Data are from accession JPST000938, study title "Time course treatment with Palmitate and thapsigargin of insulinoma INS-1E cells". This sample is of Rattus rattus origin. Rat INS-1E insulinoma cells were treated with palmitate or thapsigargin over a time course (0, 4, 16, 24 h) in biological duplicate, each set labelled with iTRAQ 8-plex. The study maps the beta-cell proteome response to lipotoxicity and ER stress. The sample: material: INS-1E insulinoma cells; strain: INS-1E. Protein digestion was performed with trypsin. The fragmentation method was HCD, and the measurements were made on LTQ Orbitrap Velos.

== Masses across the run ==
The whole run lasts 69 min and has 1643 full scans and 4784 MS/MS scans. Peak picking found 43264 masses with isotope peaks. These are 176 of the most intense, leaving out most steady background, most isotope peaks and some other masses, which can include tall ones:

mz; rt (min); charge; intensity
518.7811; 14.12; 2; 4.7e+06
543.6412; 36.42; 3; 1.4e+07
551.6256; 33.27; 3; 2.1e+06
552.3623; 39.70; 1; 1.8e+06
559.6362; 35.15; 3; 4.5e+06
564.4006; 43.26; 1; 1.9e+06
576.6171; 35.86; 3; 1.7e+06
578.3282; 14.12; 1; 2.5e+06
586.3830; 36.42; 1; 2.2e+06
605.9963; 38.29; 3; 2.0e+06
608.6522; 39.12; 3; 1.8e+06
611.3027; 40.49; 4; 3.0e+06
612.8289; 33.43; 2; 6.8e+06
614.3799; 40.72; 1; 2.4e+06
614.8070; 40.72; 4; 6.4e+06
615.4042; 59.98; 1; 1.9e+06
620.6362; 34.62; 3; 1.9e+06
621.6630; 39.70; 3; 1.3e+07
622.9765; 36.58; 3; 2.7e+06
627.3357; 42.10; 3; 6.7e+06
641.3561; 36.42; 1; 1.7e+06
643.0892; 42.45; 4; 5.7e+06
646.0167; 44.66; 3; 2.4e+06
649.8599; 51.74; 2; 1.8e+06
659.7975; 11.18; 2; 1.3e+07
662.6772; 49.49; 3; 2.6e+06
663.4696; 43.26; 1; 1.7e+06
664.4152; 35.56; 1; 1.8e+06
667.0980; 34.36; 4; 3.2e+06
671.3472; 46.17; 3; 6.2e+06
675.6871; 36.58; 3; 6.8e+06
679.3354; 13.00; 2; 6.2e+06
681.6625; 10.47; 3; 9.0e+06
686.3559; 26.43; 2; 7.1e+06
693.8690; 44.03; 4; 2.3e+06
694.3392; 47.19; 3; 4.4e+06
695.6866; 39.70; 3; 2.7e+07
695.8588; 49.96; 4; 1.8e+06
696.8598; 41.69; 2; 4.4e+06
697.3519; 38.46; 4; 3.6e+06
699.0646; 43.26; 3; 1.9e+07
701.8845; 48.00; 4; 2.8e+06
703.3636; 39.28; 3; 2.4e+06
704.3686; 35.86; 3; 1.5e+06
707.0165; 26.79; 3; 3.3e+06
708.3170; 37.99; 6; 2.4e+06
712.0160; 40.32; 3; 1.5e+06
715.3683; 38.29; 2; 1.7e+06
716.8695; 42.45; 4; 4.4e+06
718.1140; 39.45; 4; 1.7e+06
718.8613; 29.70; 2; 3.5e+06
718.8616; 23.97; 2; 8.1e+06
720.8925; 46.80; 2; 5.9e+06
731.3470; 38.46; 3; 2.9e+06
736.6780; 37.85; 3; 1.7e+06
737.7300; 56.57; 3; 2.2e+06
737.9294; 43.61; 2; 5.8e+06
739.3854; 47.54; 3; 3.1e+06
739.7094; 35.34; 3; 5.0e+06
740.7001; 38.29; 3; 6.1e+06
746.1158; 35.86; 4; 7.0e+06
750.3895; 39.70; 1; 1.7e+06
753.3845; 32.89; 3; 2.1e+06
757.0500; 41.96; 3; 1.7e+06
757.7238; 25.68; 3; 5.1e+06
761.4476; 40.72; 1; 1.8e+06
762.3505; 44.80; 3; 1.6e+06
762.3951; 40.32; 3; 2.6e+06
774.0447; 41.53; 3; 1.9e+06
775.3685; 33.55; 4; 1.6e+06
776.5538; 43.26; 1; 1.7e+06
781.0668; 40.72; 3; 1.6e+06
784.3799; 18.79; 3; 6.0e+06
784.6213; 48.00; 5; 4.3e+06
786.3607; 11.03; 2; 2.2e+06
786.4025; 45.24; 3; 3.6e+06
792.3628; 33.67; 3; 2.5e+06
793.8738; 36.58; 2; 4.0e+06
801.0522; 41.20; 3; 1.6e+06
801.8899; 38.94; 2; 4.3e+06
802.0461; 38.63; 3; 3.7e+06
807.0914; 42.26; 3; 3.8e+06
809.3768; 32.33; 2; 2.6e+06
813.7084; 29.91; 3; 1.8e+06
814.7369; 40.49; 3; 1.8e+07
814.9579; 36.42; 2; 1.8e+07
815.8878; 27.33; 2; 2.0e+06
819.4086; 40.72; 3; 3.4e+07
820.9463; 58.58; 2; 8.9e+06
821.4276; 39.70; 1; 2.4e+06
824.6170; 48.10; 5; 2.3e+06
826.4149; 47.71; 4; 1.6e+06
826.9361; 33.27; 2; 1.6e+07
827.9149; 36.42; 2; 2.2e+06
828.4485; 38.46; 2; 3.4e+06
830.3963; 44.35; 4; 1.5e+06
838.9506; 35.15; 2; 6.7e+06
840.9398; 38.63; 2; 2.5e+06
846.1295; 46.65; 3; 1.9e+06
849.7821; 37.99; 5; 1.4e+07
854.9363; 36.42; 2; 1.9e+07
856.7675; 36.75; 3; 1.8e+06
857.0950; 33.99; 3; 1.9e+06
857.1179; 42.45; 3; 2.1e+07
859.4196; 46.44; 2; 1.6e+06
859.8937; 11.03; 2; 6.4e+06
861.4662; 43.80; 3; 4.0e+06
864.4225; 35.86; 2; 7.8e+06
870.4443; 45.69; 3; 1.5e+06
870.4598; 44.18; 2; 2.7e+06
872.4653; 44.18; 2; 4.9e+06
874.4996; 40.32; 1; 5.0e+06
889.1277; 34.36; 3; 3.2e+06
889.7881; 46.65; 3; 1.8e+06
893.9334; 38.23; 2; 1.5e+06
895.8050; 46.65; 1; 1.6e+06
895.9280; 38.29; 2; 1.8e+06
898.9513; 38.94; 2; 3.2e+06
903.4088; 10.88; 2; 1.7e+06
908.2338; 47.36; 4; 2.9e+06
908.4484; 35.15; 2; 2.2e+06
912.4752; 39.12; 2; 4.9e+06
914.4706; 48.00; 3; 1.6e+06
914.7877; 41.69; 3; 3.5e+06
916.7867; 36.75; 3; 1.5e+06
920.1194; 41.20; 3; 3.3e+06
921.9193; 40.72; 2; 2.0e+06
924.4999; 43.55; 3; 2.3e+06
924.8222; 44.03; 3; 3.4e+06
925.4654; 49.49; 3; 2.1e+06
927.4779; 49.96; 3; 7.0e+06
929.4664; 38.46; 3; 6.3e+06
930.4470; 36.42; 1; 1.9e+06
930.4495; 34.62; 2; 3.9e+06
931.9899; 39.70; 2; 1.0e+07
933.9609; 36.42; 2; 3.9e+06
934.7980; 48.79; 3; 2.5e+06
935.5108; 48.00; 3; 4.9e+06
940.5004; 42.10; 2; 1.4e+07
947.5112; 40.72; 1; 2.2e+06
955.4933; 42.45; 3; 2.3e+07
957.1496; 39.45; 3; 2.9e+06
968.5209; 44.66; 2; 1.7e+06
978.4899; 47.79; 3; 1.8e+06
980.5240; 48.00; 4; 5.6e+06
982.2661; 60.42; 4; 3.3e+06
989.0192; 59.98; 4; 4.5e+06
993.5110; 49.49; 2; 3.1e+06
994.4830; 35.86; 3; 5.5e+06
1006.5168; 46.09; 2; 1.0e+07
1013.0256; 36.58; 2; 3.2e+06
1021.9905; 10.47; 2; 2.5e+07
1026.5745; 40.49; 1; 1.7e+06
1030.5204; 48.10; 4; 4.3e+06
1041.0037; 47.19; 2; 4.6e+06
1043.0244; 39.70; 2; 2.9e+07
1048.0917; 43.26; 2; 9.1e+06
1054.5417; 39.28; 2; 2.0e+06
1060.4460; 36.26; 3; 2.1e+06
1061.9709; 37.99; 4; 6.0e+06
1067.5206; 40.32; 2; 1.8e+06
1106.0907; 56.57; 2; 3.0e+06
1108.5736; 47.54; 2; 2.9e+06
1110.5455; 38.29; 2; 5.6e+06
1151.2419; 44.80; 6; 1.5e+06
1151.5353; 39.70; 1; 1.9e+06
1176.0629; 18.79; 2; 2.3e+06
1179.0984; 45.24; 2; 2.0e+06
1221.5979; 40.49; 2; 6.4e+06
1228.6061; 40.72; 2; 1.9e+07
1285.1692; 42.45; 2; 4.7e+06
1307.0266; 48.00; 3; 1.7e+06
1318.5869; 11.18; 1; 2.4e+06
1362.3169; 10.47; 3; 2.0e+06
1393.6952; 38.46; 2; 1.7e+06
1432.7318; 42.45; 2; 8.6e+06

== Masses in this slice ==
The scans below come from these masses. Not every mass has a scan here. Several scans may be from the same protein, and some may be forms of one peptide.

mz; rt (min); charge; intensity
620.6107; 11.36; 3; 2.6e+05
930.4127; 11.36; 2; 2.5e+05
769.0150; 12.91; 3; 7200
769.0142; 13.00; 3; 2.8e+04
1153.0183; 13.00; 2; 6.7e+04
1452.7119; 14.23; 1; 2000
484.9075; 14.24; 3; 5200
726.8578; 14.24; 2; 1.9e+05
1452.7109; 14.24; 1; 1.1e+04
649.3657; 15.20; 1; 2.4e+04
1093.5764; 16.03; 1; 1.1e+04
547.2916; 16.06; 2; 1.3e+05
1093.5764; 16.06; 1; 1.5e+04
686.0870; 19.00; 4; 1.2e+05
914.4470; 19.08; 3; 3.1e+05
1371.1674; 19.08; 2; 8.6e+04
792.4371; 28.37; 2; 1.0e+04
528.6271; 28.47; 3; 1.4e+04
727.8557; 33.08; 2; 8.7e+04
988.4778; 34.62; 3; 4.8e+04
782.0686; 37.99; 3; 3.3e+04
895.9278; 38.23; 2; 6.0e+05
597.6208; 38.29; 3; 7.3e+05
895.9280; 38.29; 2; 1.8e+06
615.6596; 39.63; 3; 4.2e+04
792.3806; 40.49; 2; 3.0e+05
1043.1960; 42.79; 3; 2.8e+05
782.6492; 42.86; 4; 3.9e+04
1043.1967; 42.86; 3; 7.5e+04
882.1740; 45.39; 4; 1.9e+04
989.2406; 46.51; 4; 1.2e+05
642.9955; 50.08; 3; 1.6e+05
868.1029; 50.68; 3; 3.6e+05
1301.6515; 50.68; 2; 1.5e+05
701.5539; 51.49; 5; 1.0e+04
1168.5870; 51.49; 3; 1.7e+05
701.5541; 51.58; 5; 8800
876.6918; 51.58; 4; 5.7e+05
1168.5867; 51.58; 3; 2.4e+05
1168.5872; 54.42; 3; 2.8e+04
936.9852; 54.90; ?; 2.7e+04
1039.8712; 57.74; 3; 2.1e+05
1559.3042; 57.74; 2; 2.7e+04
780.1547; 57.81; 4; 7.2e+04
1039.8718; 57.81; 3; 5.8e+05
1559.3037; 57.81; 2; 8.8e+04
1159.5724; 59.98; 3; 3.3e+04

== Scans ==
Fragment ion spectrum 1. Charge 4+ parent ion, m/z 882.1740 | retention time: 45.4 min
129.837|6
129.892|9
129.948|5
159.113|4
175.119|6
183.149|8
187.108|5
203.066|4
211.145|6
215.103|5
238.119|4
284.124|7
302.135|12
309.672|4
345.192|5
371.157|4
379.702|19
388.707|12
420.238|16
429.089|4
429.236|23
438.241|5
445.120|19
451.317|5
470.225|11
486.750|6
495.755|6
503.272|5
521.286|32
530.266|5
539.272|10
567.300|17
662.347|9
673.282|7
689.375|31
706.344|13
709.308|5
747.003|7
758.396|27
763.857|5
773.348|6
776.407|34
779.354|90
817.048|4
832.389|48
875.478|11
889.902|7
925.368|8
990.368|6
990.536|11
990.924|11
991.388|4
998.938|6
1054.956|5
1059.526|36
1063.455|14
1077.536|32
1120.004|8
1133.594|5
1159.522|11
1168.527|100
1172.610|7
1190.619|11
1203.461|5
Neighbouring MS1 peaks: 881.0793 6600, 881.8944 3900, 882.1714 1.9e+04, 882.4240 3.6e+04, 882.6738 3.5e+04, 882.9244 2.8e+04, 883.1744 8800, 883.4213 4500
Rank 1: (itraq8)-DTPASVDSIPLEW(diox)DHDYDLSRDLESASR, probability 0.90
Interpreted peaks:
m/z 1168.53: y19++
m/z 779.35: y19+++
m/z 832.39: y14++
m/z 1059.53: b8-H2O
m/z 776.41: b5
m/z 521.29: b2
m/z 1077.54: b8
m/z 689.38: b4
m/z 758.40: b5-H2O
m/z 567.30: y10++
m/z 420.24: b1
m/z 1063.46: y17++
m/z 706.34: y12++
m/z 302.14: internal SVD
m/z 875.48: b6
m/z 1159.52: y19-H2O++
m/z 470.23: internal PASVD
m/z 1190.62: b9
m/z 662.35: y6
m/z 183.15: internal IP-CO
m/z 1120.00: y18++
m/z 889.90: y15++
m/z 284.12: internal SVD-H2O
m/z 1172.61: b9-H2O
m/z 673.28: internal PLEW(diox)D
m/z 747.00: y18+++
m/z 175.12: y1
m/z 211.15: internal IP
m/z 998.94: y16++
m/z 709.31: y17+++
m/z 1133.59: y10
m/z 215.10: internal VD
m/z 763.86: y13++
m/z 187.11: internal SV
m/z 503.27: b2-H2O
m/z 159.11: internal SV-CO
m/z 203.07: internal DS
m/z 817.05: y20+++

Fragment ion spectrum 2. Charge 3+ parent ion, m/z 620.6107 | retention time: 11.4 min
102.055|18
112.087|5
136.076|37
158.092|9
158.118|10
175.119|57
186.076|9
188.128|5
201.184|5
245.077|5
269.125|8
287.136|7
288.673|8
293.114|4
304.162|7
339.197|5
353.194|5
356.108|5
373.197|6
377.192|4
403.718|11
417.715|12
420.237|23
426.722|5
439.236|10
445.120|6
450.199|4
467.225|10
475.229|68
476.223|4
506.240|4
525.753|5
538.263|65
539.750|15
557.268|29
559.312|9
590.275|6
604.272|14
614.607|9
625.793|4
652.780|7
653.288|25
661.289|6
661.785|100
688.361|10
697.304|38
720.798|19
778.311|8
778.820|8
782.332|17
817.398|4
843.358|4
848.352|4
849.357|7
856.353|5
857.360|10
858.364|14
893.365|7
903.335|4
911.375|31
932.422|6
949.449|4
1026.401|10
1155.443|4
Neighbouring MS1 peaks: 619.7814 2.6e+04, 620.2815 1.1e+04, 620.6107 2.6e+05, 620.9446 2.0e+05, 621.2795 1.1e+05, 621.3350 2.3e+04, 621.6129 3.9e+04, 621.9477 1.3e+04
Rank 1: (itraq8)-DREEDEEDAYER, probability 0.99
Interpreted peaks:
m/z 661.79: b8++
m/z 475.23: b5++
m/z 538.26: y4
m/z 175.12: y1
m/z 697.30: b9++
m/z 136.08: imm. Y
m/z 911.38: y7
m/z 653.29: y5
m/z 420.24: b1
m/z 720.80: y11++
m/z 102.06: imm. E
m/z 782.33: y6
m/z 539.75: b6++
m/z 604.27: b7++
m/z 417.72: b4++
m/z 1026.40: y8
m/z 467.23: y3
m/z 688.36: b3-NH3
m/z 559.31: b2-NH3
m/z 614.61: precursor-H2O+++
m/z 158.09: y1-NH3
m/z 288.67: b2++
m/z 287.14: y2-NH3
m/z 893.37: y7-H2O
m/z 304.16: y2
m/z 652.78: b8-H2O++
m/z 932.42: b5-NH3
m/z 112.09: imm. R-NH3
m/z 353.19: b3++
m/z 245.08: internal ED
m/z 293.11: internal YE
m/z 843.36: b11++
m/z 817.40: b4-NH3
m/z 450.20: y3-NH3
m/z 949.45: b5
m/z 1155.44: y9

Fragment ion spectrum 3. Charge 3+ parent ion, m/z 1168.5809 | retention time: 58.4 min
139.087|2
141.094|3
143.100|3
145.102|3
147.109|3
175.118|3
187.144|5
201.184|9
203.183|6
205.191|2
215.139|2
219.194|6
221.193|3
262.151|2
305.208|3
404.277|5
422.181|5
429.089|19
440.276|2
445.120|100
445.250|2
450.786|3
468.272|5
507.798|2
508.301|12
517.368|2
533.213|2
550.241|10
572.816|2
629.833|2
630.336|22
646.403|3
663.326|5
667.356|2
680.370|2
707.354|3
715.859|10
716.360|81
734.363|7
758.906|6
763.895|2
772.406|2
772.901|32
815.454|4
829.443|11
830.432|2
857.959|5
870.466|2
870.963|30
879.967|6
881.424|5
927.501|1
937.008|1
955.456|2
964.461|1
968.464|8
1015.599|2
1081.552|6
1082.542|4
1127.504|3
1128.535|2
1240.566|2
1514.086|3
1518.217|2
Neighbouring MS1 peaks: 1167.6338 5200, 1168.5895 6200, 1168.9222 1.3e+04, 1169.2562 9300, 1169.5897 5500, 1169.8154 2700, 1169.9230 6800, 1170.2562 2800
Rank 1: (itraq8)-YK(itraq8)DEDGDLITIFDSSDLSFAIQC(cam)SR, probability 0.99
Interpreted peaks:
m/z 716.36: b7++
m/z 772.90: b8++
m/z 870.96: b10-H2O++
m/z 630.34: b5++
m/z 508.30: b3++
m/z 829.44: b9++
m/z 550.24: y4
m/z 968.46: y8
m/z 734.36: y6
m/z 1081.55: y9
m/z 879.97: b10++
m/z 468.27: b1
m/z 422.18: y3
m/z 663.33: y5
m/z 187.14: internal IT-CO
m/z 881.42: y7
m/z 1082.54: y9 iso1
m/z 707.35: b7-H2O++
m/z 450.79: b2++
m/z 175.12: y1
m/z 305.21: cleaved tag
m/z 572.82: b4++
m/z 262.15: y2
m/z 763.90: b8-H2O++
m/z 1015.60: b3
m/z 440.28: a1
m/z 215.14: internal IT
m/z 533.21: y4-NH3
m/z 927.50: b11-H2O++

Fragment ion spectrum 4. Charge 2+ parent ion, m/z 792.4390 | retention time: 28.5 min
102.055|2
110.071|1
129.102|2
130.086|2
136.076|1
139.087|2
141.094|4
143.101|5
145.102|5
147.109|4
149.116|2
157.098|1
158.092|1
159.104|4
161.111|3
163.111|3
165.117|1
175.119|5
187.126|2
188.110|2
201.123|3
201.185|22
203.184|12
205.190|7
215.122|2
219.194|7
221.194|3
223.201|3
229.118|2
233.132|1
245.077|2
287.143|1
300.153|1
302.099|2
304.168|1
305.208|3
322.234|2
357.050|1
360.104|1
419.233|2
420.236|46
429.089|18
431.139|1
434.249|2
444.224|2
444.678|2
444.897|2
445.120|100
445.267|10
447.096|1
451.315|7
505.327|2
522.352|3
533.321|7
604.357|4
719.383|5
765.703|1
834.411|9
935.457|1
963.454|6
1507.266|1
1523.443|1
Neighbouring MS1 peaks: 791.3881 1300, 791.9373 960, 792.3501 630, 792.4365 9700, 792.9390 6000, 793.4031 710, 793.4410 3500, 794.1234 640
Rank 1: (itraq8)-DIADDEVAK(itraq8), probability 0.99
Interpreted peaks:
m/z 420.24: b1
m/z 834.41: b5
m/z 533.32: b2
m/z 451.32: y1
m/z 963.45: b6
m/z 719.38: b4
m/z 604.36: b3
m/z 305.21: cleaved tag
m/z 522.35: y2
m/z 102.06: imm. E
m/z 505.33: a2
m/z 302.10: internal ADD
m/z 935.46: a6
m/z 360.10: internal DDE
m/z 300.15: internal IAD
m/z 431.14: internal ADDE

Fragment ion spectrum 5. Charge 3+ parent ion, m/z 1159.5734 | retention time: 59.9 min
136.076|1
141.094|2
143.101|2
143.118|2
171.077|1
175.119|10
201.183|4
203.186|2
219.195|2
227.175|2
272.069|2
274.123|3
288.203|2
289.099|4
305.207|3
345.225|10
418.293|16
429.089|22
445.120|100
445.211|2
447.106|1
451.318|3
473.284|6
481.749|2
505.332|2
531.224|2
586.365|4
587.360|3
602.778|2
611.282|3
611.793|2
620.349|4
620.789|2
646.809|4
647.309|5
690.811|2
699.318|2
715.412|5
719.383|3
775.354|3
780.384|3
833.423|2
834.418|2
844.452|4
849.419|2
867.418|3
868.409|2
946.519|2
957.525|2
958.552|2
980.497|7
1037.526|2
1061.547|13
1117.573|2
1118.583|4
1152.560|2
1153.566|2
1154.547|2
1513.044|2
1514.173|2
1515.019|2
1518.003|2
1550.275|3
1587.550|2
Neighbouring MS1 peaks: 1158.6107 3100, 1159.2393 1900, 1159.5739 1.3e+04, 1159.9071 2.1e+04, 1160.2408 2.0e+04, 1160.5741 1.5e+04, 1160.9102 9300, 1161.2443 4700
Rank 1: (itraq8)-LSDC(cam)SLGDSASTSFLLLC(cam)QC(cam)LEELQGIR, probability 0.99
Interpreted peaks:
m/z 418.29: b1
m/z 175.12: y1
m/z 345.23: y3
m/z 980.50: b6
m/z 473.28: y4
m/z 715.41: y6
m/z 844.45: y7
m/z 620.35: b3
m/z 586.37: y5
m/z 305.21: cleaved tag
m/z 587.36: y5 iso1
m/z 867.42: b5
m/z 780.38: b4
m/z 1153.57: precursor-H2O+++
m/z 957.53: y8
m/z 505.33: b2
m/z 1117.57: y9
m/z 868.41: b5 iso1
m/z 288.20: y2
m/z 849.42: b5-H2O
m/z 1154.55: y20-NH3++
m/z 1152.56: b8
m/z 1037.53: b7
m/z 531.22: internal QC(cam)LE

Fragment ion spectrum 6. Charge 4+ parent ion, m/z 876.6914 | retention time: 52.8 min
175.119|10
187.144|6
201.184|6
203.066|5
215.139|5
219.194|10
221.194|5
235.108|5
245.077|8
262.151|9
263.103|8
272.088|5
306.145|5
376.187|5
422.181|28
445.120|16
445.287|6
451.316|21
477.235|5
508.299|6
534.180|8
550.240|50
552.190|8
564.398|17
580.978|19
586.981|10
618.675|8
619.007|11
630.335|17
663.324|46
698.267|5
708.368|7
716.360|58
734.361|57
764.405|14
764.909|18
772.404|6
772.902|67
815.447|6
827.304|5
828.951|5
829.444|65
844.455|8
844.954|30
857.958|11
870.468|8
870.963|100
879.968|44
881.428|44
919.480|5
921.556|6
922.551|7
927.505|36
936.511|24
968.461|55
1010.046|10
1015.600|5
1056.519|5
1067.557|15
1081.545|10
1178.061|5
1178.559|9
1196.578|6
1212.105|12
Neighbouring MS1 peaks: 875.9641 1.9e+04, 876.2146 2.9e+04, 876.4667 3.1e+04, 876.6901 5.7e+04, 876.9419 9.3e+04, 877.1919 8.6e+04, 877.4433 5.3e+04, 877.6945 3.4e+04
Same neutral mass as scan 3, in a different charge state, but 6 min earlier. Shared peaks include scan 3's y2, y3, y4, y5, y6, y7, y8 and y9.
Rank 1: (itraq8)-YK(itraq8)DEDGDLITIFDSSDLSFAIQC(cam)SR, probability 0.99
Interpreted peaks:
m/z 870.96: b10-H2O++
m/z 772.90: b8++
m/z 829.44: b9++
m/z 716.36: b7++
m/z 734.36: y6
m/z 968.46: y8
m/z 550.24: y4
m/z 663.32: y5
m/z 879.97: b10++
m/z 881.43: y7
m/z 927.51: b11-H2O++
m/z 422.18: y3
m/z 936.51: b11++
m/z 630.34: b5++
m/z 1067.56: b13++
m/z 1212.11: b16++
m/z 1081.55: y9
m/z 175.12: y1
m/z 1010.05: b12++
m/z 262.15: y2
m/z 1178.56: y10-H2O
m/z 245.08: internal DE
m/z 263.10: internal FD
m/z 508.30: b3++
m/z 1196.58: y10
m/z 187.14: internal IT-CO
m/z 235.11: internal SF
m/z 203.07: internal DS
m/z 215.14: internal IT
m/z 376.19: internal IFD
m/z 477.24: internal TIFD
m/z 1015.60: b3
m/z 306.15: internal SFA

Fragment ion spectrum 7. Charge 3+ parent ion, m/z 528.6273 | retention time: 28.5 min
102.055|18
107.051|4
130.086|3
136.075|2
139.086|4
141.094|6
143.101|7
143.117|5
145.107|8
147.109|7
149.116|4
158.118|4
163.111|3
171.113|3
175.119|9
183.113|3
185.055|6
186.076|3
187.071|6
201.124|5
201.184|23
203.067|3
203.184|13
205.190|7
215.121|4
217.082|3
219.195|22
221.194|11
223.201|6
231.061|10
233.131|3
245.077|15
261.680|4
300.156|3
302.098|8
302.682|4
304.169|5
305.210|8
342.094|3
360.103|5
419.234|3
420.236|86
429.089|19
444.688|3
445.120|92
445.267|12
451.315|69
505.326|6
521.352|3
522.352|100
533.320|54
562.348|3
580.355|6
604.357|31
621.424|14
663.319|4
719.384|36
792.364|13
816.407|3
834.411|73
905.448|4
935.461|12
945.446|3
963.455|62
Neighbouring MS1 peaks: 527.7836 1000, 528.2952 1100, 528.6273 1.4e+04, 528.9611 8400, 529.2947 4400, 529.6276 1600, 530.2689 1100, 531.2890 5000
The same neutral mass as scan 4, at another charge and at about the same time. Recurring here: scan 4's b1, b2, b3, b4, b5, b6, y1 and y2.
Rank 1: (itraq8)-DIADDEVAK(itraq8), probability 0.99
Interpreted peaks:
m/z 522.35: y2
m/z 420.24: b1
m/z 834.41: b5
m/z 451.32: y1
m/z 963.46: b6
m/z 533.32: b2
m/z 719.38: b4
m/z 604.36: b3
m/z 102.06: imm. E
m/z 245.08: internal DE
m/z 621.42: y3
m/z 935.46: a6
m/z 231.06: internal DD
m/z 305.21: cleaved tag
m/z 302.10: internal ADD
m/z 505.33: a2
m/z 187.07: internal AD
m/z 360.10: internal DDE
m/z 143.12: internal VA-CO
m/z 261.68: y2++
m/z 203.07: internal DD-CO
m/z 217.08: internal DE-CO
m/z 300.16: internal IAD
m/z 945.45: b6-H2O
m/z 171.11: internal VA
m/z 342.09: internal DDE-H2O

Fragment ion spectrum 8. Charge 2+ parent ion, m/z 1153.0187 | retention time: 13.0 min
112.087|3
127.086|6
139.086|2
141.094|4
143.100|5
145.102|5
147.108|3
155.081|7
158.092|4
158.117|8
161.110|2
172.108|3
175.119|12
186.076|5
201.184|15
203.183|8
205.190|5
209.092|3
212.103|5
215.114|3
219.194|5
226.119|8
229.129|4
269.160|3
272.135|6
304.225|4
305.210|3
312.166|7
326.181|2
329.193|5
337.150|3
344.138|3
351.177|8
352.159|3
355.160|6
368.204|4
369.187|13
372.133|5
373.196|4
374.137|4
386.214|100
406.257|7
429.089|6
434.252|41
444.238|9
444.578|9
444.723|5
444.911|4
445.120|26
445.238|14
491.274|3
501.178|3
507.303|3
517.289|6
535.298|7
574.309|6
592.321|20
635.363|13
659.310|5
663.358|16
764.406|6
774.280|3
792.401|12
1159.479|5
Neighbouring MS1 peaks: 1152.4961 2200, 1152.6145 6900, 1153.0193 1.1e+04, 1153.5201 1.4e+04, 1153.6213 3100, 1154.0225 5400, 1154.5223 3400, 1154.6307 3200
Rank 1: (itraq8)-ETGAEPQEPGGC(cam)EASDGPGR, probability 0.99
Interpreted peaks:
m/z 386.21: y4
m/z 434.25: b1
m/z 592.32: b3
m/z 663.36: b4
m/z 635.36: a4
m/z 369.19: y4-NH3
m/z 175.12: y1
m/z 792.40: b5
m/z 226.12: internal PQ
m/z 535.30: b2
m/z 406.26: a1
m/z 312.17: y3-NH3
m/z 155.08: internal PG
m/z 574.31: b3-H2O
m/z 355.16: internal EPQ
m/z 517.29: b2-H2O
m/z 127.09: internal PG-CO
m/z 764.41: a5
m/z 659.31: y7
m/z 372.13: internal PGGC(cam)
m/z 212.10: internal PGG
m/z 1159.48: y12
m/z 329.19: y3
m/z 158.09: y1-NH3
m/z 368.20: y4-H2O
m/z 501.18: internal PGGC(cam)E
m/z 215.11: y2-NH3
m/z 507.30: a2
m/z 112.09: imm. R-NH3
m/z 305.21: cleaved tag
m/z 337.15: internal EPQ-H2O

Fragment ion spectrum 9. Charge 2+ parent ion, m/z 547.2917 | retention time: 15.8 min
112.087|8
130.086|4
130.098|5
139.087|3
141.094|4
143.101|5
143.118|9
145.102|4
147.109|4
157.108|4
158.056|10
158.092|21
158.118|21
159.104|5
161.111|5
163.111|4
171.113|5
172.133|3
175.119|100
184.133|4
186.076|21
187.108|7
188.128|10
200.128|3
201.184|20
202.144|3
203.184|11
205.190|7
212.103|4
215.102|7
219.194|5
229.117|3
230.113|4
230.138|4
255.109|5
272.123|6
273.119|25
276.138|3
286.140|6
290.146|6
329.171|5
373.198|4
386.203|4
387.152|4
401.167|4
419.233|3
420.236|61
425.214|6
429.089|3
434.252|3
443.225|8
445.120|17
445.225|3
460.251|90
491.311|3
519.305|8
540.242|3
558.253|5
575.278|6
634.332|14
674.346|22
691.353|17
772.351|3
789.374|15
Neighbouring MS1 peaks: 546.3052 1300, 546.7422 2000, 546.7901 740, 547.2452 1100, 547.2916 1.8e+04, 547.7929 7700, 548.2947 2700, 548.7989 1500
Rank 1: (itraq8)-DVDGLDR, probability 0.99
Interpreted peaks:
m/z 175.12: y1
m/z 460.25: y4
m/z 420.24: b1
m/z 273.12: y2-NH3
m/z 674.35: y6
m/z 158.09: y1-NH3
m/z 691.35: b4
m/z 634.33: b3
m/z 143.12: internal GL-CO
m/z 112.09: imm. R-NH3
m/z 443.23: y4-NH3
m/z 519.31: b2
m/z 187.11: internal VD-CO
m/z 215.10: internal VD
m/z 286.14: internal DGL
m/z 575.28: y5
m/z 272.12: internal VDG
m/z 290.15: y2
m/z 558.25: y5-NH3
m/z 171.11: internal GL
m/z 401.17: internal DGLD
m/z 386.20: y3-NH3
m/z 157.11: y1-H2O
m/z 491.31: a2
m/z 229.12: internal LD

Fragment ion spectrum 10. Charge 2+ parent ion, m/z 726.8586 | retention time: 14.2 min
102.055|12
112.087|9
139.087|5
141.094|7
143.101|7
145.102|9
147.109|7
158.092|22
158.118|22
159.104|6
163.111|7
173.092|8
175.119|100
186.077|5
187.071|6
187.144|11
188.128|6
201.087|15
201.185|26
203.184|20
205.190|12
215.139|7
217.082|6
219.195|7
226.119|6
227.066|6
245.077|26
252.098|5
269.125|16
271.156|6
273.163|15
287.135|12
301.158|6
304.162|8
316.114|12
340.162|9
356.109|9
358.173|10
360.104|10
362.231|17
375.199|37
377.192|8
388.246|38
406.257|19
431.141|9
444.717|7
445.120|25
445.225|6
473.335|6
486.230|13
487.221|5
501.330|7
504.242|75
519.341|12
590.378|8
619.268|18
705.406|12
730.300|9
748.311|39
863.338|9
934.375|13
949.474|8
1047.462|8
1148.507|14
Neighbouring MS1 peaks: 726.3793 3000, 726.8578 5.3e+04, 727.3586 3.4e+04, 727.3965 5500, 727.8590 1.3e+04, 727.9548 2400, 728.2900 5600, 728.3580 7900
Rank 1: (itraq8)-TLADEDEAER, probability 0.99
Interpreted peaks:
m/z 175.12: y1
m/z 504.24: y4
m/z 748.31: y6
m/z 375.20: y3
m/z 245.08: internal DE
m/z 158.09: y1-NH3
m/z 406.26: b1
m/z 619.27: y5
m/z 201.09: internal EA
m/z 486.23: y4-H2O
m/z 934.38: y8
m/z 519.34: b2
m/z 287.14: y2-NH3
m/z 316.11: internal ADE
m/z 705.41: b4
m/z 102.06: imm. E
m/z 360.10: internal DED
m/z 358.17: y3-NH3
m/z 431.14: internal ADED
m/z 730.30: y6-H2O
m/z 112.09: imm. R-NH3
m/z 863.34: y7
m/z 173.09: internal EA-CO
m/z 304.16: y2
m/z 949.47: b6
m/z 590.38: b3
m/z 1047.46: y9
m/z 501.33: b2-H2O
m/z 227.07: internal DE-H2O
m/z 187.07: internal AD
m/z 217.08: internal DE-CO

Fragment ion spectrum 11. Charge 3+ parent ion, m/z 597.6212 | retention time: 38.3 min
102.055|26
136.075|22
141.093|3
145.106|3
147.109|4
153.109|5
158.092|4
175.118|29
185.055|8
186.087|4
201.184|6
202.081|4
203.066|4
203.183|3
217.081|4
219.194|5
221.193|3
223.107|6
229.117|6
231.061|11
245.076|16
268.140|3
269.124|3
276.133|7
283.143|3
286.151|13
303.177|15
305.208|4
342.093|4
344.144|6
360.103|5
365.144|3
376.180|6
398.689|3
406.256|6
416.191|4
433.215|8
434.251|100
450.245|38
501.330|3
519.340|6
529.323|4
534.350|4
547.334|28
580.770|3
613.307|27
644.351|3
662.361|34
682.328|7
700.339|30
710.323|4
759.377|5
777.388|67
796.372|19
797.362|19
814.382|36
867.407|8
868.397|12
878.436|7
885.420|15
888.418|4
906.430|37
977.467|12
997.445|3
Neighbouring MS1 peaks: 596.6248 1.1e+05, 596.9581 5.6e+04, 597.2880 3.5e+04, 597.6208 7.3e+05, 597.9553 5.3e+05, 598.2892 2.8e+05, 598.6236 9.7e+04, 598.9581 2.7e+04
Rank 1: (itraq8)-EIDDEANSYFQR, probability 0.99
Interpreted peaks:
m/z 434.25: b1
m/z 777.39: b4
m/z 450.25: y3
m/z 906.43: b5
m/z 814.38: y6
m/z 662.36: b3
m/z 700.34: y5
m/z 175.12: y1
m/z 547.33: b2
m/z 613.31: y4
m/z 102.06: imm. E
m/z 136.08: imm. Y
m/z 797.36: y6-NH3
m/z 796.37: y6-H2O
m/z 245.08: internal DE
m/z 885.42: y7
m/z 303.18: y2
m/z 286.15: y2-NH3
m/z 977.47: b6
m/z 868.40: y7-NH3
m/z 231.06: internal DD
m/z 867.41: y7-H2O
m/z 433.22: y3-NH3
m/z 682.33: y5-H2O
m/z 276.13: internal FQ
m/z 878.44: a5
m/z 344.14: internal IDD
m/z 406.26: a1
m/z 229.12: internal ID
m/z 519.34: a2
m/z 360.10: internal DDE
m/z 759.38: b4-H2O
m/z 217.08: internal DE-CO
m/z 305.21: cleaved tag
m/z 529.32: b2-H2O
m/z 888.42: b5-H2O
m/z 158.09: y1-NH3
m/z 186.09: internal AN
m/z 202.08: internal NS
m/z 203.07: internal DD-CO
m/z 342.09: internal DDE-H2O
m/z 398.69: y6-H2O++
m/z 644.35: b3-H2O
m/z 997.45: y8-NH3
m/z 365.14: internal NSY

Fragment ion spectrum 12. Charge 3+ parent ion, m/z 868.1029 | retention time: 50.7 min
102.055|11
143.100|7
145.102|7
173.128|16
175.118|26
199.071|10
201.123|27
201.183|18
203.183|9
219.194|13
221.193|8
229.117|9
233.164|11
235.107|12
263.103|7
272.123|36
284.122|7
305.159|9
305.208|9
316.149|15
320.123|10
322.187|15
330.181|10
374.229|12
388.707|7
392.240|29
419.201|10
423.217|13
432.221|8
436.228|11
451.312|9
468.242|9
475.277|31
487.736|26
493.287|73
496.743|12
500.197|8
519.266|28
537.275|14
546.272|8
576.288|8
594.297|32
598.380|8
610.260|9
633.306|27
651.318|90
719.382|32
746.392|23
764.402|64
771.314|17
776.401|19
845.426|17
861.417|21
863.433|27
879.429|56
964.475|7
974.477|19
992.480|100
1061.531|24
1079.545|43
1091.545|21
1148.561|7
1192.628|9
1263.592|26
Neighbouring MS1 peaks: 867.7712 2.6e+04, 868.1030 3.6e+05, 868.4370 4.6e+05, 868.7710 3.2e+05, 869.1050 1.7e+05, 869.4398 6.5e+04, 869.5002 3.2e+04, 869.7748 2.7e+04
Rank 1: (itraq8)-STPEGSEVGDFLSLDLGGTNFR, probability 0.98
Interpreted peaks:
m/z 992.48: b7
m/z 651.32: y6
m/z 493.29: b2
m/z 764.40: y7
m/z 879.43: y8
m/z 1079.55: y10
m/z 272.12: internal VGD
m/z 594.30: y5
m/z 719.38: b4
m/z 475.28: b2-H2O
m/z 392.24: b1
m/z 519.27: y4-H2O
m/z 863.43: b6
m/z 633.31: y6-H2O
m/z 201.12: internal LS
m/z 1263.59: b10
m/z 175.12: y1
m/z 1061.53: y10-H2O
m/z 746.39: y7-H2O
m/z 1091.55: b8
m/z 861.42: y8-H2O
m/z 974.48: b7-H2O
m/z 776.40: b5
m/z 845.43: b6-H2O
m/z 173.13: internal LS-CO
m/z 316.15: internal SEV
m/z 322.19: y2
m/z 537.28: y4
m/z 235.11: internal DF-CO
m/z 102.06: imm. E
m/z 436.23: y3
m/z 419.20: y3-NH3
m/z 320.12: internal GDF
m/z 229.12: internal EV
m/z 1192.63: y11
m/z 305.16: y2-NH3
m/z 305.21: cleaved tag
m/z 576.29: y5-H2O
m/z 500.20: internal PEGSE
m/z 1148.56: b9
m/z 263.10: internal DF
m/z 964.48: a7
m/z 284.12: internal PEG

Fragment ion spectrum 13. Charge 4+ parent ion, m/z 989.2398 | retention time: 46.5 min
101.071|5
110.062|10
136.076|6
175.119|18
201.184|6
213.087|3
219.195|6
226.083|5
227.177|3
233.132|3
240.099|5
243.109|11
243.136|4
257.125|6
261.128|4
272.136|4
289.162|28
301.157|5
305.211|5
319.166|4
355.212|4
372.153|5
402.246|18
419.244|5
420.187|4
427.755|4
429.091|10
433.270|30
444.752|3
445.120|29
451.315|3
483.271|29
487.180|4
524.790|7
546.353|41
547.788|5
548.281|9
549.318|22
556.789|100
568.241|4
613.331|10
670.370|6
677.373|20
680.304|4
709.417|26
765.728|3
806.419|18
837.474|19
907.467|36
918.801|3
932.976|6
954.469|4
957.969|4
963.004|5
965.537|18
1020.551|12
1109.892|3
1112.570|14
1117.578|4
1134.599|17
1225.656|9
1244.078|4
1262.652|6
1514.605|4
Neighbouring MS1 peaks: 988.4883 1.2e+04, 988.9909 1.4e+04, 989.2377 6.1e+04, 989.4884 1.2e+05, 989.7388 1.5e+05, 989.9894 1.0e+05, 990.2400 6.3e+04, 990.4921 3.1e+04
Rank 1: (itraq8)-QIYQQM(ox)LLEGGVNQEDGPDQQQNLTEQFLNR, probability 0.99
Interpreted peaks:
m/z 546.35: b2
m/z 907.47: y7
m/z 433.27: b1
m/z 289.16: y2
m/z 709.42: b3
m/z 549.32: y4
m/z 677.37: y5
m/z 837.47: b4
m/z 175.12: y1
m/z 402.25: y3
m/z 965.54: b5
m/z 806.42: y6
m/z 1134.60: y9
m/z 1112.57: b6
m/z 1020.55: y8
m/z 243.11: internal NQ
m/z 1225.66: b7
m/z 1262.65: y10
m/z 257.13: internal QQ
m/z 136.08: imm. Y
m/z 372.15: internal NQE
m/z 305.21: cleaved tag
m/z 101.07: imm. Q
m/z 1117.58: y9-NH3
m/z 487.18: internal NQED
m/z 261.13: internal M(ox)L
m/z 420.19: internal YQQ
m/z 243.14: internal LE
m/z 1244.08: y22++
m/z 272.14: y2-NH3
m/z 233.13: internal M(ox)L-CO
m/z 213.09: internal PD
m/z 227.18: internal LL

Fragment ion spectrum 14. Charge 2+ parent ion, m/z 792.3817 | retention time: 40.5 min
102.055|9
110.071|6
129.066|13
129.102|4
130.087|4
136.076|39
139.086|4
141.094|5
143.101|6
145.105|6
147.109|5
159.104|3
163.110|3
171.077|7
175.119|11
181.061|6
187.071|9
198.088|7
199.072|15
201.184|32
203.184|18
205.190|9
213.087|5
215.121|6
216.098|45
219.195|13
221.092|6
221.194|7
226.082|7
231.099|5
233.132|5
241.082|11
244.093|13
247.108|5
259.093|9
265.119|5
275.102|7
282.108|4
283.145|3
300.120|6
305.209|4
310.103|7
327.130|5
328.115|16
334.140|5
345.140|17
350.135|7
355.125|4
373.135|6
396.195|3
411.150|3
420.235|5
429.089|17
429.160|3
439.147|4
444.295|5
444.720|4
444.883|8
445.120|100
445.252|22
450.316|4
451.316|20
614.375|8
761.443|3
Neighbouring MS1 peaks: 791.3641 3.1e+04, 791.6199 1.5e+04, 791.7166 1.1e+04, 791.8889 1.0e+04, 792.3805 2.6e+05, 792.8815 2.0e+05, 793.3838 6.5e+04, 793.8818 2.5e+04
Rank 1: not identified

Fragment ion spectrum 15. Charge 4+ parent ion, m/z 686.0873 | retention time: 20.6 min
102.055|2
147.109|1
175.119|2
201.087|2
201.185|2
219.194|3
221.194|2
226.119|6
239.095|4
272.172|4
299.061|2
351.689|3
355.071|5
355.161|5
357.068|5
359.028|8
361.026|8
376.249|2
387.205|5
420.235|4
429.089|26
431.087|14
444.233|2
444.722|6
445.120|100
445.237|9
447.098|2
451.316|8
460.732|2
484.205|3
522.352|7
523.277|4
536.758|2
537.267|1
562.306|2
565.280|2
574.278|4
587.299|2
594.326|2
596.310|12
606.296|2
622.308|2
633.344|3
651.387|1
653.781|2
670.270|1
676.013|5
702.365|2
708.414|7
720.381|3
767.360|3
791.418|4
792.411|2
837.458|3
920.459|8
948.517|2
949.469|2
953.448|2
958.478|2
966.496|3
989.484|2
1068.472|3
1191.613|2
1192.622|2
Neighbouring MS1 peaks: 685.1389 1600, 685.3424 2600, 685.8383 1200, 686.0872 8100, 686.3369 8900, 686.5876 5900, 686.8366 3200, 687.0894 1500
Rank 1: (itraq8)-AGEASAESTGAADGAPQEEGEAK(itraq8), probability 0.99
Interpreted peaks:
m/z 596.31: y8++
m/z 920.46: b7
m/z 451.32: y1
m/z 522.35: y2
m/z 708.41: y4
m/z 226.12: internal GAP
m/z 355.16: internal PQE
m/z 791.42: b6
m/z 720.38: b5
m/z 837.46: y5
m/z 633.34: b4
m/z 484.21: internal PQEE
m/z 966.50: y6
m/z 562.31: b3
m/z 1192.62: y8 iso1
m/z 1191.61: y8
m/z 702.37: b5-H2O
m/z 792.41: b6 iso1
m/z 587.30: y8-H2O++
m/z 376.25: b1
m/z 949.47: y6-NH3
m/z 102.06: imm. E
m/z 989.48: b8-H2O
m/z 670.27: internal PQEEGE
m/z 651.39: y3

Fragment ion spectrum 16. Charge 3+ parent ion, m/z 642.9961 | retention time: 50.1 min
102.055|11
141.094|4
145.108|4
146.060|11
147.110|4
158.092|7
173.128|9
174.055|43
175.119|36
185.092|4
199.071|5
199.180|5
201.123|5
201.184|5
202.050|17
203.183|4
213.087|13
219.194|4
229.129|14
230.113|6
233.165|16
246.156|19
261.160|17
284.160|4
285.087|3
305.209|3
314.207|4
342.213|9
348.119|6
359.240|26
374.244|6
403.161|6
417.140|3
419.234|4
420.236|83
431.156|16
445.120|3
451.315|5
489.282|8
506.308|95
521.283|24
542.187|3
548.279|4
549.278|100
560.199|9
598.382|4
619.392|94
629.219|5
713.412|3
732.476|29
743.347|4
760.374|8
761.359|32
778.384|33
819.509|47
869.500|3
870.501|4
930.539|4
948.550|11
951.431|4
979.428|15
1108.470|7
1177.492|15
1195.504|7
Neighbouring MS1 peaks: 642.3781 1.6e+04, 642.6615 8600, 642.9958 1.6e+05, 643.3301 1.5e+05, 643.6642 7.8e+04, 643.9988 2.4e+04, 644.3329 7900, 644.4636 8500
Rank 1: (itraq8)-DEPDW(diox)ESLIFLAR, probability 0.90
Interpreted peaks:
m/z 549.28: b2
m/z 506.31: y4
m/z 619.39: y5
m/z 420.24: b1
m/z 819.51: y7
m/z 175.12: y1
m/z 761.36: b4
m/z 732.48: y6
m/z 359.24: y3
m/z 521.28: a2
m/z 246.16: y2
m/z 261.16: internal IF
m/z 233.17: internal IF-CO
m/z 431.16: internal PDW(diox)
m/z 979.43: b5
m/z 1177.49: b7-H2O
m/z 229.13: y2-NH3
m/z 213.09: internal PD
m/z 102.06: imm. E
m/z 948.55: y8
m/z 173.13: internal SL-CO
m/z 560.20: internal EPDW(diox)
m/z 342.21: y3-NH3
m/z 489.28: y4-NH3
m/z 1195.50: b7
m/z 158.09: y1-NH3
m/z 1108.47: b6
m/z 348.12: internal W(diox)E
m/z 374.24: internal LIF
m/z 201.12: internal SL
m/z 951.43: a5
m/z 930.54: y8-H2O
m/z 314.21: internal SLI
m/z 743.35: b4-H2O
m/z 185.09: internal PD-CO
m/z 305.21: cleaved tag

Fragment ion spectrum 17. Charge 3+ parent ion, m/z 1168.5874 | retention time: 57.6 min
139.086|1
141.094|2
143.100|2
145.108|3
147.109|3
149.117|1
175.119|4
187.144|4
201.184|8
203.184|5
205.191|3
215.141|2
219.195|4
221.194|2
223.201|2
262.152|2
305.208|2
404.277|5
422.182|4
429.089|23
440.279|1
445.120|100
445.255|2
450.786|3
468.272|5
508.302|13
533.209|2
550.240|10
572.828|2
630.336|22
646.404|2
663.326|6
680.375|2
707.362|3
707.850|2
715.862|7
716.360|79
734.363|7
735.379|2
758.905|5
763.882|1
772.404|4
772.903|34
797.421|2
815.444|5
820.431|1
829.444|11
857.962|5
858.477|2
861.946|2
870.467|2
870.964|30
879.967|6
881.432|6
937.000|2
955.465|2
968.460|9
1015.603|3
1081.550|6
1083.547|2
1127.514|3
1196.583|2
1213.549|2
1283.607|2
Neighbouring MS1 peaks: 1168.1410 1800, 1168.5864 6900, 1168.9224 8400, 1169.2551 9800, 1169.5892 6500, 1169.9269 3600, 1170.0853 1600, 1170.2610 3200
The same neutral mass as scan 6, in a different charge state, but 5 min later. Shared peaks include that scan's y3, y4, y5, y6, y7, y8, y9 and y10.
Rank 1: (itraq8)-YK(itraq8)DEDGDLITIFDSSDLSFAIQC(cam)SR, probability 0.99
Interpreted peaks:
m/z 716.36: b7++
m/z 772.90: b8++
m/z 870.96: b10-H2O++
m/z 630.34: b5++
m/z 508.30: b3++
m/z 829.44: b9++
m/z 550.24: y4
m/z 968.46: y8
m/z 734.36: y6
m/z 881.43: y7
m/z 663.33: y5
m/z 1081.55: y9
m/z 879.97: b10++
m/z 468.27: b1
m/z 422.18: y3
m/z 187.14: internal IT-CO
m/z 175.12: y1
m/z 707.36: b7-H2O++
m/z 1015.60: b3
m/z 450.79: b2++
m/z 572.83: b4++
m/z 707.85: b7-NH3++
m/z 305.21: cleaved tag
m/z 533.21: y4-NH3
m/z 1196.58: y10
m/z 262.15: y2
m/z 1283.61: y11
m/z 215.14: internal IT
m/z 820.43: b9-H2O++
m/z 440.28: a1

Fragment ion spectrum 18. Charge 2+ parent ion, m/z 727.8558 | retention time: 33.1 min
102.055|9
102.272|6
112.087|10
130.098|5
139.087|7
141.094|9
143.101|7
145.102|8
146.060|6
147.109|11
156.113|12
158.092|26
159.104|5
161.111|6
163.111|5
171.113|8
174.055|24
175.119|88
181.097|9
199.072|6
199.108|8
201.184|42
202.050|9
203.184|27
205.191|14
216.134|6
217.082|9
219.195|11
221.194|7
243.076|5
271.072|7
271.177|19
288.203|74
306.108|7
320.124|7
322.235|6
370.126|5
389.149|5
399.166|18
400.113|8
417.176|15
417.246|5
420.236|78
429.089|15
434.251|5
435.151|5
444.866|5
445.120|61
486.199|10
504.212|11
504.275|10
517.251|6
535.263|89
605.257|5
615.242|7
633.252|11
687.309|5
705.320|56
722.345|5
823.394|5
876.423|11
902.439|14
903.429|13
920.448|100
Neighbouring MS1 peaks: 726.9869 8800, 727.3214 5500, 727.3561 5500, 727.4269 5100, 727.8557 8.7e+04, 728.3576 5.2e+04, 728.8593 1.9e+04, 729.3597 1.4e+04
Rank 1: (itraq8)-DDPTW(diox)SELR, probability 0.90
Interpreted peaks:
m/z 920.45: y7
m/z 535.26: b2
m/z 175.12: y1
m/z 420.24: b1
m/z 288.20: y2
m/z 705.32: y5-NH3
m/z 158.09: y1-NH3
m/z 271.18: y2-NH3
m/z 399.17: internal PTW(diox)-H2O
m/z 417.18: internal PTW(diox)
m/z 902.44: y7-H2O
m/z 903.43: y7-NH3
m/z 633.25: internal PTW(diox)SE
m/z 504.21: internal PTW(diox)S
m/z 504.28: y4
m/z 112.09: imm. R-NH3
m/z 102.06: imm. E
m/z 217.08: internal SE
m/z 181.10: internal PT-H2O
m/z 171.11: internal PT-CO
m/z 199.11: internal PT
m/z 306.11: internal W(diox)S
m/z 320.12: internal TW(diox)
m/z 199.07: internal SE-H2O
m/z 517.25: b2-H2O
m/z 417.25: y3
m/z 722.35: y5
m/z 435.15: internal W(diox)SE
m/z 823.39: y6

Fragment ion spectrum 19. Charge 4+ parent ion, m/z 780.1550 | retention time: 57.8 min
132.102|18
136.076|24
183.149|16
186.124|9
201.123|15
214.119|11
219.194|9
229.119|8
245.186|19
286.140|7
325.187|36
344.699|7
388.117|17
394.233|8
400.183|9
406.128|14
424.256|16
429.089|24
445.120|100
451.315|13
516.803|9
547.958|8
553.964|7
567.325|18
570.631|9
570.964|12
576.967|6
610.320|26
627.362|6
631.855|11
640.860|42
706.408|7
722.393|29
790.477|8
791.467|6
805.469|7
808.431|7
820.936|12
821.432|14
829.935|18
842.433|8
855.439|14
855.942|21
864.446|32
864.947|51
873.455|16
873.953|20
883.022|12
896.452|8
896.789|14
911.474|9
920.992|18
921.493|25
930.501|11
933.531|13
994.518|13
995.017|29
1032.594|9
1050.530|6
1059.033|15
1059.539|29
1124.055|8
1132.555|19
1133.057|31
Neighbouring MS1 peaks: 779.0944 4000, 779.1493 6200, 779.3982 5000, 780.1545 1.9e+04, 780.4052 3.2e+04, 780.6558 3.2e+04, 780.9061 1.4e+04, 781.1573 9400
Rank 1: (itraq8)-TLRDIETFYNTSIEEM(ox)PLNVADLI, probability 0.99
Interpreted peaks:
m/z 864.95: b12-NH3++
m/z 640.86: b8++
m/z 325.19: internal PLN
m/z 864.45: b12-H2O++
m/z 1133.06: b16++ iso1
m/z 722.39: b9++
m/z 1059.54: b15++ iso1
m/z 995.02: b14++ iso1
m/z 610.32: internal PLNVAD
m/z 921.49: b13-H2O++ iso1
m/z 136.08: imm. Y
m/z 873.95: b12++ iso1
m/z 245.19: y2
m/z 1132.56: b16++
m/z 920.99: b13-H2O++
m/z 829.94: b11++
m/z 567.33: b7++
m/z 132.10: y1
m/z 388.12: internal EEM(ox)-H2O
m/z 873.46: b12++
m/z 424.26: internal PLNV
m/z 201.12: internal SI
m/z 1059.03: b15++
m/z 406.13: internal EEM(ox)
m/z 821.43: b11-NH3++
m/z 994.52: b14++
m/z 820.94: b11-H2O++
m/z 631.86: b8-H2O++
m/z 214.12: internal NV
m/z 1032.59: b6
m/z 186.12: internal NV-CO
m/z 400.18: internal NVAD
m/z 516.80: b6++
m/z 229.12: internal DI
m/z 790.48: b4
m/z 286.14: internal VAD
m/z 1050.53: b15-NH3++
m/z 791.47: b4 iso1

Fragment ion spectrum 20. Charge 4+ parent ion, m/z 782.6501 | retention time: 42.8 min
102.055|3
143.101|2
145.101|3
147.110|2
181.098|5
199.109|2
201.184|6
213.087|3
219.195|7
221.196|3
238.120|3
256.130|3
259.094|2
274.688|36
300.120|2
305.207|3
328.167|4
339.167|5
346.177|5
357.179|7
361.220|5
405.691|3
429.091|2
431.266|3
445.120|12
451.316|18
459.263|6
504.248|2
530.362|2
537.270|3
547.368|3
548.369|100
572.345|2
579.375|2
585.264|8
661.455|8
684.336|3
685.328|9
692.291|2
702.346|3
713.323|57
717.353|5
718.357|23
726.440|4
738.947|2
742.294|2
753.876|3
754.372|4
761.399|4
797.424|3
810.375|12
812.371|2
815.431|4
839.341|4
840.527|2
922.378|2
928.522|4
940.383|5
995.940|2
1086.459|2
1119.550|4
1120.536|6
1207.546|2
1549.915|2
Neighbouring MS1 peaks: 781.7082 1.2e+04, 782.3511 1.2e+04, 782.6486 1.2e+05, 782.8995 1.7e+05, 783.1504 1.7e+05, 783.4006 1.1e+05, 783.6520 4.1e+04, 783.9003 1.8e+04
Rank 1: (ac)-AEGERQPPPDSSEETPSATPTFIIPK(itraq8), probability 0.90
Interpreted peaks:
m/z 548.37: y2
m/z 713.32: b6
m/z 274.69: y2++
m/z 451.32: y1
m/z 810.38: b7
m/z 685.33: a6
m/z 585.26: b5
m/z 661.46: y3
m/z 357.18: internal TPSA
m/z 459.26: internal PTFI
m/z 346.18: internal PTF
m/z 181.10: internal TP-H2O
m/z 328.17: internal PTF-H2O
m/z 405.69: b7++
m/z 213.09: internal PD
m/z 256.13: internal PSA
m/z 102.06: imm. E
m/z 238.12: internal PSA-H2O
m/z 259.09: internal EE
m/z 995.94: b19-H2O++
m/z 572.35: internal PTFII
m/z 199.11: internal TP
m/z 530.36: y2-H2O
m/z 300.12: b3

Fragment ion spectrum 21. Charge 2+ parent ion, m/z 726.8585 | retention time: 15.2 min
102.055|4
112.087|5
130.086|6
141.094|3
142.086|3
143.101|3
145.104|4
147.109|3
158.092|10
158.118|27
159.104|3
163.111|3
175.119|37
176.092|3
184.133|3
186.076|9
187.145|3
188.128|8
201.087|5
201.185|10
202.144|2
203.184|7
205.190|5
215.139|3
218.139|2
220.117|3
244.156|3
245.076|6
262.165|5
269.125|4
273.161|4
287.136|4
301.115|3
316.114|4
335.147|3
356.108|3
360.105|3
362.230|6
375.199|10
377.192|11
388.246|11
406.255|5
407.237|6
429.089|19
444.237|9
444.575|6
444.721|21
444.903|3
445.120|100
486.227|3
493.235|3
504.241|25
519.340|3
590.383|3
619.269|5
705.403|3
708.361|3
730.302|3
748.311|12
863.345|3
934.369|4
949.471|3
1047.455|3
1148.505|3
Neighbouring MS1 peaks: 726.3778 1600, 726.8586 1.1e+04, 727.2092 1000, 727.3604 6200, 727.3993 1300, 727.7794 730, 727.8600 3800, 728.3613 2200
Same precursor as scan 10. Recurring here: that scan's y1, y3, y4, y5, y6, y7, y8 and y9.
Rank 1: (itraq8)-TLADEDEAER, probability 0.99
Interpreted peaks:
m/z 175.12: y1
m/z 504.24: y4
m/z 748.31: y6
m/z 158.09: y1-NH3
m/z 375.20: y3
m/z 406.26: b1
m/z 619.27: y5
m/z 112.09: imm. R-NH3
m/z 934.37: y8
m/z 102.06: imm. E
m/z 287.14: y2-NH3
m/z 316.11: internal ADE
m/z 519.34: b2
m/z 360.11: internal DED
m/z 486.23: y4-H2O
m/z 949.47: b6
m/z 1047.46: y9
m/z 863.35: y7
m/z 590.38: b3
m/z 730.30: y6-H2O
m/z 705.40: b4

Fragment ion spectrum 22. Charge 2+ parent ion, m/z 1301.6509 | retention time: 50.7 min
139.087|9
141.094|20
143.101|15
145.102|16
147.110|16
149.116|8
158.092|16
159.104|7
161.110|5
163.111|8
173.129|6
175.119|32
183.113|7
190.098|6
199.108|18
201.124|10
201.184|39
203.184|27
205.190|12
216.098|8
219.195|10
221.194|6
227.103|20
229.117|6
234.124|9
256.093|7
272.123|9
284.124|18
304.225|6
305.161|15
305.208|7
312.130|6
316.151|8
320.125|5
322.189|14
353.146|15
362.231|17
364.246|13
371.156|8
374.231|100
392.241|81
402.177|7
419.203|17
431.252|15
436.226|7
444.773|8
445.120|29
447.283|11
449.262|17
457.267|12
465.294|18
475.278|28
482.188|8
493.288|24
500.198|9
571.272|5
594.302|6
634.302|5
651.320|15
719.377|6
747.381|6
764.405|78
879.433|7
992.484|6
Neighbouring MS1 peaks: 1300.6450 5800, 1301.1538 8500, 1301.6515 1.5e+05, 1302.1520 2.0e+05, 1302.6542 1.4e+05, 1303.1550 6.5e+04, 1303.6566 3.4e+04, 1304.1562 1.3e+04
Same neutral mass as scan 12, at another charge and at about the same time. Recurring here: scan 12's b7, y1, y2, y3, y5, y6, y7 and y8.
Rank 1: (itraq8)-STPEGSEVGDFLSLDLGGTNFR, probability 0.99
Interpreted peaks:
m/z 392.24: b1
m/z 764.41: y7
m/z 175.12: y1
m/z 475.28: b2-H2O
m/z 493.29: b2
m/z 465.29: a2
m/z 284.12: internal PEG
m/z 419.20: y3-NH3
m/z 158.09: y1-NH3
m/z 651.32: y6
m/z 305.16: y2-NH3
m/z 322.19: y2
m/z 364.25: a1
m/z 500.20: internal PEGSE
m/z 272.12: internal VGD
m/z 216.10: internal GGT
m/z 371.16: internal PEGS
m/z 316.15: internal SEV
m/z 436.23: y3
m/z 879.43: y8
m/z 305.21: cleaved tag
m/z 992.48: b7
m/z 719.38: b4
m/z 747.38: y7-NH3
m/z 594.30: y5
m/z 320.13: internal GDF
m/z 634.30: y6-NH3

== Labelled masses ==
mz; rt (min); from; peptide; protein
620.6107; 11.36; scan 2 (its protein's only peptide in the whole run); (itraq8)-DREEDEEDAYER; Rbm25 (rests on one peptide)
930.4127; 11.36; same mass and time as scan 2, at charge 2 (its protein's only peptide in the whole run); (itraq8)-DREEDEEDAYER; Rbm25 (rests on one peptide)
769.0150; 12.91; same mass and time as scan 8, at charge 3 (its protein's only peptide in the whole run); (itraq8)-ETGAEPQEPGGC(cam)EASDGPGR; Fam8a1 (rests on one peptide)
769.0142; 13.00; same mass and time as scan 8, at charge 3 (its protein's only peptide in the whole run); (itraq8)-ETGAEPQEPGGC(cam)EASDGPGR; Fam8a1 (rests on one peptide)
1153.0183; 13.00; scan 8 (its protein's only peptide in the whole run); (itraq8)-ETGAEPQEPGGC(cam)EASDGPGR; Fam8a1 (rests on one peptide)
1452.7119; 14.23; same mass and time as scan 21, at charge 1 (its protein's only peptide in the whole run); (itraq8)-TLADEDEAER; Nat10 (rests on one peptide)
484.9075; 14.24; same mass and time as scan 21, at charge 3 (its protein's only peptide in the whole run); (itraq8)-TLADEDEAER; Nat10 (rests on one peptide)
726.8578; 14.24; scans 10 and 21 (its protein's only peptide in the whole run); (itraq8)-TLADEDEAER; Nat10 (rests on one peptide)
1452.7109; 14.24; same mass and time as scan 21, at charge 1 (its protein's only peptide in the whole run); (itraq8)-TLADEDEAER; Nat10 (rests on one peptide)
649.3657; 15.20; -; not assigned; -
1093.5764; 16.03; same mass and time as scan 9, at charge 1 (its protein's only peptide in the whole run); (itraq8)-DVDGLDR; Ctnna1 (rests on one peptide)
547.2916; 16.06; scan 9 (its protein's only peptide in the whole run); (itraq8)-DVDGLDR; Ctnna1 (rests on one peptide)
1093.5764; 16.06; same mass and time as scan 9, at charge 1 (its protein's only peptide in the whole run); (itraq8)-DVDGLDR; Ctnna1 (rests on one peptide)
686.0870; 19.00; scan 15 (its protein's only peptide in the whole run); (itraq8)-AGEASAESTGAADGAPQEEGEAK(itraq8); Basp1 (rests on one peptide)
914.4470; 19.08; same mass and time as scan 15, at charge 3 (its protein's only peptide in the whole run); (itraq8)-AGEASAESTGAADGAPQEEGEAK(itraq8); Basp1 (rests on one peptide)
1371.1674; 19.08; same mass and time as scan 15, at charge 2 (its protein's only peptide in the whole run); (itraq8)-AGEASAESTGAADGAPQEEGEAK(itraq8); Basp1 (rests on one peptide)
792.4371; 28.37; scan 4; (itraq8)-DIADDEVAK(itraq8); Syne1
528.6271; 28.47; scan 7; (itraq8)-DIADDEVAK(itraq8); Syne1
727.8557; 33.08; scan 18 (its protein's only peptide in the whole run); (itraq8)-DDPTW(diox)SELR; Dmxl1 (rests on one peptide)
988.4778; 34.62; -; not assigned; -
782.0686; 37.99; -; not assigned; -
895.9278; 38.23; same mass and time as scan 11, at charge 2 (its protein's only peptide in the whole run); (itraq8)-EIDDEANSYFQR; Cnot1 (rests on one peptide)
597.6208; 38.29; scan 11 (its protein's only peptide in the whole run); (itraq8)-EIDDEANSYFQR; Cnot1 (rests on one peptide)
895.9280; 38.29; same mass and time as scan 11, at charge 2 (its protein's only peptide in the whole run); (itraq8)-EIDDEANSYFQR; Cnot1 (rests on one peptide)
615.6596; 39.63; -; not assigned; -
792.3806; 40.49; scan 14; not assigned; -
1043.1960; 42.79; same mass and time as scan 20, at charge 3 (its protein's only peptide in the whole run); (ac)-AEGERQPPPDSSEETPSATPTFIIPK(itraq8); Ptpa (rests on one peptide)
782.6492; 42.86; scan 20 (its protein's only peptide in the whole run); (ac)-AEGERQPPPDSSEETPSATPTFIIPK(itraq8); Ptpa (rests on one peptide)
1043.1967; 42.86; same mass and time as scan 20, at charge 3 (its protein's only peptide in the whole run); (ac)-AEGERQPPPDSSEETPSATPTFIIPK(itraq8); Ptpa (rests on one peptide)
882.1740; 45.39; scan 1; (itraq8)-DTPASVDSIPLEW(diox)DHDYDLSRDLESASR; Syne1
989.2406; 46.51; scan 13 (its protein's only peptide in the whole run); (itraq8)-QIYQQM(ox)LLEGGVNQEDGPDQQQNLTEQFLNR; Wdr47 (rests on one peptide)
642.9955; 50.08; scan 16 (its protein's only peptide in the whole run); (itraq8)-DEPDW(diox)ESLIFLAR; Gmps (rests on one peptide)
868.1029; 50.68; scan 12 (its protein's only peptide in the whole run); (itraq8)-STPEGSEVGDFLSLDLGGTNFR; Gck (rests on one peptide)
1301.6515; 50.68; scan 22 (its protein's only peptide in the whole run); (itraq8)-STPEGSEVGDFLSLDLGGTNFR; Gck (rests on one peptide)
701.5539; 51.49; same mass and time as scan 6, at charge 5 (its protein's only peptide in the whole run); (itraq8)-YK(itraq8)DEDGDLITIFDSSDLSFAIQC(cam)SR; Tfg (rests on one peptide)
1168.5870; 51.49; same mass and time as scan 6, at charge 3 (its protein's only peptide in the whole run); (itraq8)-YK(itraq8)DEDGDLITIFDSSDLSFAIQC(cam)SR; Tfg (rests on one peptide)
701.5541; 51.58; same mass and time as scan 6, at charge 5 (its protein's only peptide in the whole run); (itraq8)-YK(itraq8)DEDGDLITIFDSSDLSFAIQC(cam)SR; Tfg (rests on one peptide)
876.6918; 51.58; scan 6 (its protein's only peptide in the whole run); (itraq8)-YK(itraq8)DEDGDLITIFDSSDLSFAIQC(cam)SR; Tfg (rests on one peptide)
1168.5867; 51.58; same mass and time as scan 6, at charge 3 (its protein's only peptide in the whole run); (itraq8)-YK(itraq8)DEDGDLITIFDSSDLSFAIQC(cam)SR; Tfg (rests on one peptide)
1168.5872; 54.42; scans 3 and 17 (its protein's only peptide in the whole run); (itraq8)-YK(itraq8)DEDGDLITIFDSSDLSFAIQC(cam)SR; Tfg (rests on one peptide)
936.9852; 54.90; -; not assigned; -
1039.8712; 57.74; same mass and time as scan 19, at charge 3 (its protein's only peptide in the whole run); (itraq8)-TLRDIETFYNTSIEEM(ox)PLNVADLI; Eif4a1 (rests on one peptide)
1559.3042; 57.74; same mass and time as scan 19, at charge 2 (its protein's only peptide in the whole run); (itraq8)-TLRDIETFYNTSIEEM(ox)PLNVADLI; Eif4a1 (rests on one peptide)
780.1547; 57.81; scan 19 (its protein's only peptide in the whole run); (itraq8)-TLRDIETFYNTSIEEM(ox)PLNVADLI; Eif4a1 (rests on one peptide)
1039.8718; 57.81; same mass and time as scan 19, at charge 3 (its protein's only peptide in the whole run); (itraq8)-TLRDIETFYNTSIEEM(ox)PLNVADLI; Eif4a1 (rests on one peptide)
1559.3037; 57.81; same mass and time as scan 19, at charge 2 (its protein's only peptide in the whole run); (itraq8)-TLRDIETFYNTSIEEM(ox)PLNVADLI; Eif4a1 (rests on one peptide)
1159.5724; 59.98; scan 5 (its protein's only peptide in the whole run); (itraq8)-LSDC(cam)SLGDSASTSFLLLC(cam)QC(cam)LEELQGIR; Pdcd11 (rests on one peptide)

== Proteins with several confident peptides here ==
- Scans 1, 4 and 7: 2 peptides of Spectrin repeat containing nuclear envelope protein 1 (Syne1, A0ABK0LEP2, Rattus norvegicus). These scans cover residues 7276-7284 and 8275-8302 of its 8820 residues.